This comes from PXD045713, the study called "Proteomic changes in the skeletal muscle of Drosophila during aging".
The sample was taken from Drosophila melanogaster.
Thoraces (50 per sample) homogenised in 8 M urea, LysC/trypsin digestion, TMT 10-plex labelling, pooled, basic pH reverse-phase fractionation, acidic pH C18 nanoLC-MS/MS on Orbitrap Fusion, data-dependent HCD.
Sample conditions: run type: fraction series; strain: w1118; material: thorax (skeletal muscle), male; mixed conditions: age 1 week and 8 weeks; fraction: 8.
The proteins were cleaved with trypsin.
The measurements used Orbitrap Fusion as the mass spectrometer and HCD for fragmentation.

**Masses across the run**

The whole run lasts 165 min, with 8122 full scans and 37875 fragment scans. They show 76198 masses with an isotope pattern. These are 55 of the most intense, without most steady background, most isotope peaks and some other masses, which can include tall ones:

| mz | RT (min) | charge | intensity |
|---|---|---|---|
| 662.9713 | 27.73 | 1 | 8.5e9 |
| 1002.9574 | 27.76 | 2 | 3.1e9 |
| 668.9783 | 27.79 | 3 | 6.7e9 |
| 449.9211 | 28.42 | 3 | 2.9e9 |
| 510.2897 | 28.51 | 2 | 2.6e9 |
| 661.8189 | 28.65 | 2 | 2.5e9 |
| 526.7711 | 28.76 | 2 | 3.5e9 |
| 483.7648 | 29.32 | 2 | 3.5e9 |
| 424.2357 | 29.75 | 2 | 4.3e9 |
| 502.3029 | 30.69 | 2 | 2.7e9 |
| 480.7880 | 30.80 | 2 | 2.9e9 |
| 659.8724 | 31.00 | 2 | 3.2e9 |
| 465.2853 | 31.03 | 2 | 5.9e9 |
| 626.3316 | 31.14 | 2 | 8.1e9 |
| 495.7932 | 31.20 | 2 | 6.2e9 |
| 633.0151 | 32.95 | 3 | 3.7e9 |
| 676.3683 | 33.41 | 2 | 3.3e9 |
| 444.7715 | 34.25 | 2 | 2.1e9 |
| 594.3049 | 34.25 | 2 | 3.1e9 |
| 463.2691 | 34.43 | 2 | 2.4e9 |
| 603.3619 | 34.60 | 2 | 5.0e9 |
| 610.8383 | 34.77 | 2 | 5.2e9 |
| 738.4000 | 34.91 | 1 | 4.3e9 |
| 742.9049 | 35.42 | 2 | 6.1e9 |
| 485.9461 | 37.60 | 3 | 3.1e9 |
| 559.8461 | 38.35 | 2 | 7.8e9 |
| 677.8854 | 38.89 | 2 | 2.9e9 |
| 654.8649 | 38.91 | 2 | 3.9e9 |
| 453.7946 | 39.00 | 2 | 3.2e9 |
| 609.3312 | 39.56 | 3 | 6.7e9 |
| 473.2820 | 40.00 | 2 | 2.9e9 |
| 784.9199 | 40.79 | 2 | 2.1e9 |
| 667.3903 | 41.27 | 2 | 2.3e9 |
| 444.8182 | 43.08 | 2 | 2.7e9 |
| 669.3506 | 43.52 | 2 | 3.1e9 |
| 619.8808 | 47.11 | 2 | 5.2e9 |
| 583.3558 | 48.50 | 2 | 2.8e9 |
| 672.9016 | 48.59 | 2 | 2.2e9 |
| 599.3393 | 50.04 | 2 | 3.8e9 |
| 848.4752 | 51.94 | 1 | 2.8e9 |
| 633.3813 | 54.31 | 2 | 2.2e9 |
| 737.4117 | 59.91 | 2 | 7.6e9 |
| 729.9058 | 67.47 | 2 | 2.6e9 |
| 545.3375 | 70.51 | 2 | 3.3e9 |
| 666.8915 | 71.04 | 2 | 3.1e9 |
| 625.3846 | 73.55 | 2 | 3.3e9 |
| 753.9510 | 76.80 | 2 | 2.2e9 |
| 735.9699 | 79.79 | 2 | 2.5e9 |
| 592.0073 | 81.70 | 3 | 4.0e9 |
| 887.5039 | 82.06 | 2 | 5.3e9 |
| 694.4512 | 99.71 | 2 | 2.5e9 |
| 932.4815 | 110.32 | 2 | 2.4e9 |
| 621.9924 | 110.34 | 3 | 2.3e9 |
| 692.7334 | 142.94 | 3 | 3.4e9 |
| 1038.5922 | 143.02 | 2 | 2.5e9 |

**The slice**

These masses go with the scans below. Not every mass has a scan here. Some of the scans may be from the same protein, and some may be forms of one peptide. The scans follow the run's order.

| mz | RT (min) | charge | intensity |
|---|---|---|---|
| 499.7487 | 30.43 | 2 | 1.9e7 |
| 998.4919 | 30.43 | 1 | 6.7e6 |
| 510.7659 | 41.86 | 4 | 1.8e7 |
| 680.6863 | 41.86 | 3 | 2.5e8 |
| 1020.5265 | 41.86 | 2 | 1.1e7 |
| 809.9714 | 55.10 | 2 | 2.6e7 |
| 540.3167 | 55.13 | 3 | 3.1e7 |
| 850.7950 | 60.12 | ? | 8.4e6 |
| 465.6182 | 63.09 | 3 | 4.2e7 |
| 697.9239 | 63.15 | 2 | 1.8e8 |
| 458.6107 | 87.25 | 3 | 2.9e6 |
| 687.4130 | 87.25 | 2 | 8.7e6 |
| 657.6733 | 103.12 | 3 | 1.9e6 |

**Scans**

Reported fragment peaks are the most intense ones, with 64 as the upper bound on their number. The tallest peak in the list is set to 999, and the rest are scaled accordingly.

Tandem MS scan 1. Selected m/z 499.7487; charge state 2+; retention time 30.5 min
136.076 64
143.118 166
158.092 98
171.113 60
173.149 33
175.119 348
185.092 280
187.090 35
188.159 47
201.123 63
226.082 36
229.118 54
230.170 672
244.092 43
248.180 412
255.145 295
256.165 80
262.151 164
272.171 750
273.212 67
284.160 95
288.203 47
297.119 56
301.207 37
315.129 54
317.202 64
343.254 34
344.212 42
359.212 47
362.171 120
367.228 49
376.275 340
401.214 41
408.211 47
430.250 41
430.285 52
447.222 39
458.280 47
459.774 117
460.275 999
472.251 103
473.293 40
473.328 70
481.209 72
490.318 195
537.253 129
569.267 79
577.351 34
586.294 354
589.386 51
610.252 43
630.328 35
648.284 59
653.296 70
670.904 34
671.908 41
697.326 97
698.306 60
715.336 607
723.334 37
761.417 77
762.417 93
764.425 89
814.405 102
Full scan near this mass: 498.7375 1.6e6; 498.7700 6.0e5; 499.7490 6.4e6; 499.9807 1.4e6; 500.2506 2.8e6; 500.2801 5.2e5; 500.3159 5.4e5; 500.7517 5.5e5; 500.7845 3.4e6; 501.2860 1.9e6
Interpretation: (ac)-AAVENAEPR
Confidence: 0.99
Protein: Synaptosomal-associated protein (Snap24, Q9VH76)
Annotation: 175.119 y1, 272.171 y2, 401.214 y3, 472.251 y4, 586.294 y5, 715.336 y6, 814.405 y7, 185.092 b2, 284.160 b3, 158.092 y1-NH3, 255.145 y2-NH3, 569.267 y5-NH3, 697.326 y6-H2O, 698.306 y6-NH3, 256.165 a3, 297.119 internal ENA-H2O, 315.129 internal ENA

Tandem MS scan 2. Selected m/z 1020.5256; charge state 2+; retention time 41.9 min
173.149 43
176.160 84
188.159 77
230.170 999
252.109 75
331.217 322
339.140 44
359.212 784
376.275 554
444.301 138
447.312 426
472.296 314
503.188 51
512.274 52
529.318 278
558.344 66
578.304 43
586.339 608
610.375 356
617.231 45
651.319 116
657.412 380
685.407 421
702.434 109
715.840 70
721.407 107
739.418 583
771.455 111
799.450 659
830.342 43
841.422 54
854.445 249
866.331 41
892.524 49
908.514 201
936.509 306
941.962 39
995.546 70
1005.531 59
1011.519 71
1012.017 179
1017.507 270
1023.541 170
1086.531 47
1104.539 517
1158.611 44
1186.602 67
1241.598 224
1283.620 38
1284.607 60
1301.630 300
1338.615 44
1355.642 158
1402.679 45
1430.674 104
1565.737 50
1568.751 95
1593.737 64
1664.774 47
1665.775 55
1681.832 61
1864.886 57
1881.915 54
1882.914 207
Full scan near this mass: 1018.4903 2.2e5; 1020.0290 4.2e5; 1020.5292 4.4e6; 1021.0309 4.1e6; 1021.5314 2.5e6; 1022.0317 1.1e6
Interpretation: (tmt)-ELGGVNHSYDEYAK(tmt)
Confidence: 0.99
Protein: GH10112p (nec, Q7JWX3)
Annotation: 376.275 y1, 447.312 y2, 610.375 y3, 739.418 y4, 854.445 y5, 1017.507 y6, 1104.539 y7, 1241.598 y8, 1355.642 y9, 1568.751 y12, 1681.832 y13, 841.422 y13 2+, 359.212 b1, 472.296 b2, 529.318 b3, 586.339 b4, 685.407 b5, 799.450 b6, 936.509 b7, 1023.541 b8, 512.274 b8 2+, 1186.602 b9, 1301.630 b10, 651.319 b10 2+, 1430.674 b11, 715.840 b11 2+, 1593.737 b12, 1664.774 b13, 721.407 y4-H2O, 1086.531 y7-H2O, 1338.615 y9-NH3, 1005.531 b8-H2O, 1283.620 b10-H2O, 1284.607 b10-NH3, 331.217 a1, 444.301 a2, 558.344 a4, 657.412 a5, 771.455 a6, 908.514 a7, 995.546 a8, 1158.611 a9, 1402.679 a11, 1565.737 a12, 1011.519 prec-H2O 2+, 1012.017 prec-NH3 2+, 252.109 internal NH, 339.140 internal NHS, 503.188 internal HSYD, 230.170 tag ion, 1665.775 b13 13C

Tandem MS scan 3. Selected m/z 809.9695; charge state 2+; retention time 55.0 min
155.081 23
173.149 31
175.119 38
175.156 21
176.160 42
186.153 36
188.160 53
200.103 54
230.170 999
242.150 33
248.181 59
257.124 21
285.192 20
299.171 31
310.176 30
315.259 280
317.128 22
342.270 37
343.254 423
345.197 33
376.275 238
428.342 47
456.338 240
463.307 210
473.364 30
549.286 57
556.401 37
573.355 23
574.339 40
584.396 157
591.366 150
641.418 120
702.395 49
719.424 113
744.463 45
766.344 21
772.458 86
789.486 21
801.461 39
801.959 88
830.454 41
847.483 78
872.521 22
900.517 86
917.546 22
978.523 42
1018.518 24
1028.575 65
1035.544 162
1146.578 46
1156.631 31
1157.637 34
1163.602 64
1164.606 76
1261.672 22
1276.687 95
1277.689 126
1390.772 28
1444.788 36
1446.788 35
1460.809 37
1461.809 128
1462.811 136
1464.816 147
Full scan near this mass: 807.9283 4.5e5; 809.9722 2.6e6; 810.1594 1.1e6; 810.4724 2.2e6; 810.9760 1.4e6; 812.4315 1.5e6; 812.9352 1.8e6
Interpretation: (tmt)-ILQGMQQQSK(tmt)
Confidence: 0.99
Protein: Stress-induced-phosphoprotein 1 (Stip1, Q9VPN5)
Annotation: 376.275 y1, 463.307 y2, 591.366 y3, 719.424 y4, 847.483 y5, 978.523 y6, 1035.544 y7, 1163.602 y8, 1276.687 y9, 343.254 b1, 456.338 b2, 584.396 b3, 641.418 b4, 772.458 b5, 900.517 b6, 1028.575 b7, 1156.631 b8, 573.355 y3-H2O, 574.339 y3-NH3, 702.395 y4-NH3, 830.454 y5-NH3, 1018.518 y7-NH3, 1146.578 y8-NH3, 315.259 a1, 428.342 a2, 556.401 a3, 744.463 a5, 872.521 a6, 801.461 prec-NH3 2+, 242.150 internal LQ, 257.124 internal QQ, 299.171 internal LQG, 317.128 internal QGM, 230.170 tag ion, 1157.637 b8 13C, 1164.606 y8 13C, 1277.689 y9 13C

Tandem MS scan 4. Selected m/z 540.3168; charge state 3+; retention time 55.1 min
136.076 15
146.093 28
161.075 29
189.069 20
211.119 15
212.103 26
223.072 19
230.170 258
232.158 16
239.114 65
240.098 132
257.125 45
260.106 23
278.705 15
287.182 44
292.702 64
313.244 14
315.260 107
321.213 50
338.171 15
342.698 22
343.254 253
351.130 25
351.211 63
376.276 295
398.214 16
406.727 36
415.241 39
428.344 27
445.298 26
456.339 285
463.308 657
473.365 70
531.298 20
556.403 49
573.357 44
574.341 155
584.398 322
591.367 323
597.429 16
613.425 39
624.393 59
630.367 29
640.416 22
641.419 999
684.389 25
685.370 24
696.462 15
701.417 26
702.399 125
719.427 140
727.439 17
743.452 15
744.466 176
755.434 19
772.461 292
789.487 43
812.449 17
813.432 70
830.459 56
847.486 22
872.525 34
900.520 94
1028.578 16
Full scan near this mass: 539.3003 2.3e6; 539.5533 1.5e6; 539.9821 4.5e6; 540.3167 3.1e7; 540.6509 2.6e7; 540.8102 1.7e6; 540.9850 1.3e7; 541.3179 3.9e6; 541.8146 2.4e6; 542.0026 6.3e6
Same neutral mass as scan 3, at another charge and at about the same time. Shared peaks include scan 3's b5, b6, b7, y1, y2, y3, y4 and y5.
Interpretation: (tmt)-ILQGMQQQSK(tmt)
Confidence: 0.99
Protein: Stress-induced-phosphoprotein 1 (Stip1, Q9VPN5)
Annotation: 376.276 y1, 463.308 y2, 232.158 y2 2+, 591.367 y3, 719.427 y4, 847.486 y5, 343.254 b1, 456.339 b2, 584.398 b3, 641.419 b4, 772.461 b5, 900.520 b6, 1028.578 b7, 445.298 y2-H2O, 573.357 y3-H2O, 574.341 y3-NH3, 287.182 y3-H2O 2+, 701.417 y4-H2O, 702.399 y4-NH3, 351.211 y4-H2O 2+, 830.459 y5-NH3, 415.241 y5-H2O 2+, 624.393 b4-NH3, 755.434 b5-NH3, 315.260 a1, 428.344 a2, 556.403 a3, 613.425 a4, 744.466 a5, 872.525 a6, 161.075 internal GM-CO, 189.069 internal GM, 257.125 internal QQ, 260.106 internal MQ, 230.170 tag ion

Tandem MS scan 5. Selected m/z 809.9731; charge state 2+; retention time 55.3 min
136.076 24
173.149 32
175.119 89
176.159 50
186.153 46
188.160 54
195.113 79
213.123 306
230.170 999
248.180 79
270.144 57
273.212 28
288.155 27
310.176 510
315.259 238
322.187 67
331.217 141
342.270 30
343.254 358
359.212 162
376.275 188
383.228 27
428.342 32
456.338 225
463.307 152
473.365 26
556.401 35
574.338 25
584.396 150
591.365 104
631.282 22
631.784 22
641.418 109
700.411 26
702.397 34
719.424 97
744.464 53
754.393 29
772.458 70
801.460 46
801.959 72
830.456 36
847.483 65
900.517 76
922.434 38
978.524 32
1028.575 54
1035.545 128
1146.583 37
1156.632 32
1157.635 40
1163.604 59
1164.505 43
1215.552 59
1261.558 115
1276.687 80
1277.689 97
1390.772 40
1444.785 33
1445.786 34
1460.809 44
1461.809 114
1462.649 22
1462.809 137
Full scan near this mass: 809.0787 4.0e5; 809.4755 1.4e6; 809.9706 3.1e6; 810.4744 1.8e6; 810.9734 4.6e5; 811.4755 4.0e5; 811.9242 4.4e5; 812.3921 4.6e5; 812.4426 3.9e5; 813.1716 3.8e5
Same neutral mass as scan 4, in a different charge state and at about the same time. Shared peaks include scan 4's b5, b6, b7, y1, y2, y3, y4 and y5.
Interpretation: (tmt)-ILQGMQQQSK(tmt)
Confidence: 0.99
Protein: Stress-induced-phosphoprotein 1 (Stip1, Q9VPN5)
Annotation: 376.275 y1, 463.307 y2, 591.365 y3, 719.424 y4, 847.483 y5, 978.524 y6, 1035.545 y7, 1163.604 y8, 1276.687 y9, 343.254 b1, 456.338 b2, 584.396 b3, 641.418 b4, 772.458 b5, 900.517 b6, 1028.575 b7, 1156.632 b8, 574.338 y3-NH3, 702.397 y4-NH3, 830.456 y5-NH3, 1146.583 y8-NH3, 315.259 a1, 428.342 a2, 556.401 a3, 744.464 a5, 801.460 prec-NH3 2+, 230.170 tag ion, 801.959 prec-NH3 2+ 13C, 1157.635 b8 13C, 1277.689 y9 13C

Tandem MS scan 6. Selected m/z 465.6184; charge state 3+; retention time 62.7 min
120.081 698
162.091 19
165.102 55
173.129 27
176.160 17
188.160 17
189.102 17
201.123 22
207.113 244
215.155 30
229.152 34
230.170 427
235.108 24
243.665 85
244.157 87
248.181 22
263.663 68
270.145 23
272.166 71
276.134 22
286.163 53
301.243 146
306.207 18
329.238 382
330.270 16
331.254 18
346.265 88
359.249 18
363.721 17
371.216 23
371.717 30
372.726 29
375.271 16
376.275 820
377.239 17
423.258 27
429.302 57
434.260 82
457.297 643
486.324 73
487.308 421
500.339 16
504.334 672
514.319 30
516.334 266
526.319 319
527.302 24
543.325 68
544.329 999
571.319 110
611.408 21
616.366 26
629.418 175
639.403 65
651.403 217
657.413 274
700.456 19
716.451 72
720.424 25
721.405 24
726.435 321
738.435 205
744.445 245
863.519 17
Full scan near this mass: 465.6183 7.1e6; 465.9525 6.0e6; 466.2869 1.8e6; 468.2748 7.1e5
Interpretation: (tmt)-VQSLSFQK(tmt)
Confidence: 0.99
Protein: NTF2-related export protein (Ntf-2r, Q8I8H2)
Annotation: 376.275 y1, 504.334 y2, 651.403 y3, 738.435 y4, 329.238 b1, 457.297 b2, 544.329 b3, 657.413 b4, 744.445 b5, 359.249 y1-NH3, 486.324 y2-H2O, 487.308 y2-NH3, 244.157 y2-NH3 2+, 720.424 y4-H2O, 721.405 y4-NH3, 526.319 b3-H2O, 527.302 b3-NH3, 639.403 b4-H2O, 726.435 b5-H2O, 301.243 a1, 429.302 a2, 516.334 a3, 629.418 a4, 716.451 a5, 173.129 internal SL-CO, 201.123 internal SL, 207.113 internal SF-CO, 235.108 internal SF, 276.134 internal FQ, 120.081 immonium F, 230.170 tag ion

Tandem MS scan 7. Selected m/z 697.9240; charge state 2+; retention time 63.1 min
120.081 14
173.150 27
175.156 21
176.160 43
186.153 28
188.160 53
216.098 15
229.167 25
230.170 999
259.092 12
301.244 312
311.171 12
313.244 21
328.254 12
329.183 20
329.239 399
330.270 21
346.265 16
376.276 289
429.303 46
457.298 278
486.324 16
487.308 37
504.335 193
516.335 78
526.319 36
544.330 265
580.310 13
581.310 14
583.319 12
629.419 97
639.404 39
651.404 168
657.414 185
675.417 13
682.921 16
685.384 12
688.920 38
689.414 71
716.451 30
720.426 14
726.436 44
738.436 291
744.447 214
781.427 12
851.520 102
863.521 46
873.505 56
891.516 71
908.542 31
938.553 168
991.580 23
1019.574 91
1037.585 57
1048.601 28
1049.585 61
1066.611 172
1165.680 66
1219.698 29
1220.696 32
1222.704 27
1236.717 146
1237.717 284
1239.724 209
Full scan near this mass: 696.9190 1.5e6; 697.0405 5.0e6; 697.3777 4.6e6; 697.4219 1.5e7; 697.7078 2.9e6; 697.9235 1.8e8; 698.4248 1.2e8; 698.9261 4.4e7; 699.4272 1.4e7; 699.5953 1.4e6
The same neutral mass as scan 6, in a different charge state and at about the same time. Shared peaks include that scan's b2, b3, b4, b5, y1, y2, y3 and y4.
Interpretation: (tmt)-VQSLSFQK(tmt)
Confidence: 0.99
Protein: NTF2-related export protein (Ntf-2r, Q8I8H2)
Annotation: 376.276 y1, 504.335 y2, 651.404 y3, 738.436 y4, 851.520 y5, 938.553 y6, 1066.611 y7, 329.239 b1, 457.298 b2, 544.330 b3, 657.414 b4, 744.447 b5, 891.516 b6, 1019.574 b7, 486.324 y2-H2O, 487.308 y2-NH3, 720.426 y4-H2O, 1048.601 y7-H2O, 1049.585 y7-NH3, 526.319 b3-H2O, 639.404 b4-H2O, 726.436 b5-H2O, 873.505 b6-H2O, 301.244 a1, 429.303 a2, 516.335 a3, 629.419 a4, 716.451 a5, 863.521 a6, 991.580 a7, 688.920 prec-H2O 2+, 689.414 prec-NH3 2+, 216.098 internal QS, 311.171 internal QSL-H2O, 329.183 internal QSL, 120.081 immonium F, 230.170 tag ion

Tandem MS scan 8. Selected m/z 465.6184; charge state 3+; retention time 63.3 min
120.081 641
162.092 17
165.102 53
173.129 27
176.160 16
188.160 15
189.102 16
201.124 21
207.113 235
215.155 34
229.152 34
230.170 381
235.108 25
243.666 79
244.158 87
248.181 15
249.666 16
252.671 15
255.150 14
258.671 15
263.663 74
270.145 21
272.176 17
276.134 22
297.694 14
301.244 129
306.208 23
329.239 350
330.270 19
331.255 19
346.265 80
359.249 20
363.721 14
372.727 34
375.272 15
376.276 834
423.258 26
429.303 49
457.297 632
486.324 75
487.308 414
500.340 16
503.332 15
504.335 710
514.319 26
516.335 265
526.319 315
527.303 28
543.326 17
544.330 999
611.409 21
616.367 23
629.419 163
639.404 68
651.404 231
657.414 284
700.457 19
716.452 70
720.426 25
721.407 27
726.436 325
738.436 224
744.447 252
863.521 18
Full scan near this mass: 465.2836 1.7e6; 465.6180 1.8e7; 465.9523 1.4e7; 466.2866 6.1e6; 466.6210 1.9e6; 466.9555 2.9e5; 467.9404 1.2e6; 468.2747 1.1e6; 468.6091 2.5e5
The same precursor as scan 6. The peaks in common include scan 6's b2, b3, b4, b5, y1, y2, y3 and y4.
Interpretation: (tmt)-VQSLSFQK(tmt)
Confidence: 0.99
Protein: NTF2-related export protein (Ntf-2r, Q8I8H2)
Annotation: 376.276 y1, 504.335 y2, 252.671 y2 2+, 651.404 y3, 738.436 y4, 329.239 b1, 457.297 b2, 544.330 b3, 657.414 b4, 744.447 b5, 359.249 y1-NH3, 486.324 y2-H2O, 487.308 y2-NH3, 244.158 y2-NH3 2+, 720.426 y4-H2O, 721.407 y4-NH3, 526.319 b3-H2O, 527.303 b3-NH3, 639.404 b4-H2O, 726.436 b5-H2O, 301.244 a1, 429.303 a2, 516.335 a3, 629.419 a4, 716.452 a5, 173.129 internal SL-CO, 201.124 internal SL, 207.113 internal SF-CO, 235.108 internal SF, 276.134 internal FQ, 120.081 immonium F, 230.170 tag ion

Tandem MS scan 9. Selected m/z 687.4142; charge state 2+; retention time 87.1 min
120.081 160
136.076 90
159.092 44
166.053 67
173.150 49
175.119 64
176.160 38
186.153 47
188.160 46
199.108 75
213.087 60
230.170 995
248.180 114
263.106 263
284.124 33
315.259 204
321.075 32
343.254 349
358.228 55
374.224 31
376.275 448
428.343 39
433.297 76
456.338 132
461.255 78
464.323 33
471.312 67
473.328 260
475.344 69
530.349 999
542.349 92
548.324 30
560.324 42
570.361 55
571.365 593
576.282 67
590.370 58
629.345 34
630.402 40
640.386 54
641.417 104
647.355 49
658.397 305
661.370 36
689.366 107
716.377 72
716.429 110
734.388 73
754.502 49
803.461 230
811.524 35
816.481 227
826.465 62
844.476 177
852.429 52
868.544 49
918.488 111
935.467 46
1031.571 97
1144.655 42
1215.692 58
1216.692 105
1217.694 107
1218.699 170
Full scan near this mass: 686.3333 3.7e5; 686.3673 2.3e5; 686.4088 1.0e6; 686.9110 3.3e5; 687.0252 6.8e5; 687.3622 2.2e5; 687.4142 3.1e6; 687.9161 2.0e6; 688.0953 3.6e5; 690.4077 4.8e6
Interpretation: (tmt)-LLDSWPGK(tmt)
Confidence: 0.99
Protein: Ubiquinol-cytochrome c reductase complex assembly factor 5 (sloth1, Q9W3T5)
Annotation: 376.275 y1, 433.297 y2, 530.349 y3, 716.429 y4, 803.461 y5, 918.488 y6, 1031.571 y7, 343.254 b1, 456.338 b2, 571.365 b3, 658.397 b4, 844.476 b5, 640.386 b4-H2O, 826.465 b5-H2O, 315.259 a1, 428.343 a2, 630.402 a4, 816.481 a5, 159.092 immonium W, 230.170 tag ion

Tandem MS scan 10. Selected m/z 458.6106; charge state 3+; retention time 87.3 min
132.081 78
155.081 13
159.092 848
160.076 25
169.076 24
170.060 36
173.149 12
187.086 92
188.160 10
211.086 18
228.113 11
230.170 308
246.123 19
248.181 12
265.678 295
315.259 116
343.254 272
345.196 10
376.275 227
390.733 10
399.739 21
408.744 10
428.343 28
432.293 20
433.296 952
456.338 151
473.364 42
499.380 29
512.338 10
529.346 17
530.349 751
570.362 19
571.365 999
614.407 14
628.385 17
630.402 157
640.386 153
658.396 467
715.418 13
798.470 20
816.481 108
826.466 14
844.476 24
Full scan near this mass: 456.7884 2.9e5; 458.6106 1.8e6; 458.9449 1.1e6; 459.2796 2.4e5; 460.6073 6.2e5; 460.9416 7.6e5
Same neutral mass as scan 9, in a different charge state and at about the same time. Recurring here: scan 9's b1, b2, b3, b4, b5, y1, y2 and y3.
Interpretation: (tmt)-LLDSWPGK(tmt)
Confidence: 0.99
Protein: Ubiquinol-cytochrome c reductase complex assembly factor 5 (sloth1, Q9W3T5)
Annotation: 376.275 y1, 433.296 y2, 530.349 y3, 265.678 y3 2+, 343.254 b1, 456.338 b2, 571.365 b3, 658.396 b4, 844.476 b5, 512.338 y3-H2O, 640.386 b4-H2O, 826.466 b5-H2O, 315.259 a1, 428.343 a2, 630.402 a4, 816.481 a5, 155.081 internal PG, 159.092 immonium W, 230.170 tag ion

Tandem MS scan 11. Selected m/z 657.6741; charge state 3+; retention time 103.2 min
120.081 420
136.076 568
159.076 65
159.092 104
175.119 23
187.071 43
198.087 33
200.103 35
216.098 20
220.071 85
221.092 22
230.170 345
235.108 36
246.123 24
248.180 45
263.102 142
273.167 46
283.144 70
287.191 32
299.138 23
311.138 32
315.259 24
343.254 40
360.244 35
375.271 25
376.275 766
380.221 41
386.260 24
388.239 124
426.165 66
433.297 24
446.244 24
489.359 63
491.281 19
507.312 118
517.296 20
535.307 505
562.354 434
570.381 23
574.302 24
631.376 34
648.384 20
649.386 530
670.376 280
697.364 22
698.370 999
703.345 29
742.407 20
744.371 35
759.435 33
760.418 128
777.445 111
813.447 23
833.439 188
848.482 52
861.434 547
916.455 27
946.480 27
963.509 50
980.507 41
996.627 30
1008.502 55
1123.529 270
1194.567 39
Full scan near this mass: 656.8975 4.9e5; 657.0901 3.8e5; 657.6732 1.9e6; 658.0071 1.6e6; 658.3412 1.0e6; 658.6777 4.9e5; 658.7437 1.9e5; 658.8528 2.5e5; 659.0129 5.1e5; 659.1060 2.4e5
Interpretation: (tmt)-GTFYYFDAQSWK(tmt)
Confidence: 0.99
Protein: Regulator of gene activity (Rga, Q94547)
Annotation: 376.275 y1, 562.354 y2, 649.386 y3, 777.445 y4, 848.482 y5, 963.509 y6, 287.191 b1, 388.239 b2, 535.307 b3, 698.370 b4, 861.434 b5, 1008.502 b6, 1123.529 b7, 1194.567 b8, 273.167 y2-NH3 2+, 631.376 y3-H2O, 759.435 y4-H2O, 760.418 y4-NH3, 380.221 y4-H2O 2+, 946.480 y6-NH3, 517.296 b3-H2O, 360.244 a2, 507.312 a3, 670.376 a4, 833.439 a5, 980.507 a6, 159.076 internal DA-CO, 187.071 internal DA, 198.087 internal QS-H2O, 200.103 internal AQ, 216.098 internal QS, 235.108 internal FD-CO, 263.102 internal FD, 283.144 internal FY-CO, 311.138 internal FY, 426.165 internal YFD, 120.081 immonium F, 136.076 immonium Y, 159.092 immonium W, 230.170 tag ion

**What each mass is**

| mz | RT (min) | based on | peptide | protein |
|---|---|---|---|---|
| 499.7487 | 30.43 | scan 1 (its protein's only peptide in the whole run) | (ac)-AAVENAEPR | Snap24 (rests on one peptide) |
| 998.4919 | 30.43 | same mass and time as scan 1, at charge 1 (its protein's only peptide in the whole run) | (ac)-AAVENAEPR | Snap24 (rests on one peptide) |
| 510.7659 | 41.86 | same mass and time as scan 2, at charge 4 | (tmt)-ELGGVNHSYDEYAK(tmt) | nec |
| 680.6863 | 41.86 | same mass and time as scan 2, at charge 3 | (tmt)-ELGGVNHSYDEYAK(tmt) | nec |
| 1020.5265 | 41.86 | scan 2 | (tmt)-ELGGVNHSYDEYAK(tmt) | nec |
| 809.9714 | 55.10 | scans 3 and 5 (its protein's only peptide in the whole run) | (tmt)-ILQGMQQQSK(tmt) | Stip1 (rests on one peptide) |
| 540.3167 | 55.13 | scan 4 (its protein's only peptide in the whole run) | (tmt)-ILQGMQQQSK(tmt) | Stip1 (rests on one peptide) |
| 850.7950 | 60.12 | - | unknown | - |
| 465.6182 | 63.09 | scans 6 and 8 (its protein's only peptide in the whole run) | (tmt)-VQSLSFQK(tmt) | Ntf-2r (rests on one peptide) |
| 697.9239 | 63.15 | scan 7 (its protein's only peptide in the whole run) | (tmt)-VQSLSFQK(tmt) | Ntf-2r (rests on one peptide) |
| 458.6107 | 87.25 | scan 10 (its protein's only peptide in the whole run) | (tmt)-LLDSWPGK(tmt) | sloth1 (rests on one peptide) |
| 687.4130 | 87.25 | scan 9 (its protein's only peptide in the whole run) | (tmt)-LLDSWPGK(tmt) | sloth1 (rests on one peptide) |
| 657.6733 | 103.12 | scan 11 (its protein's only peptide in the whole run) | (tmt)-GTFYYFDAQSWK(tmt) | Rga (rests on one peptide) |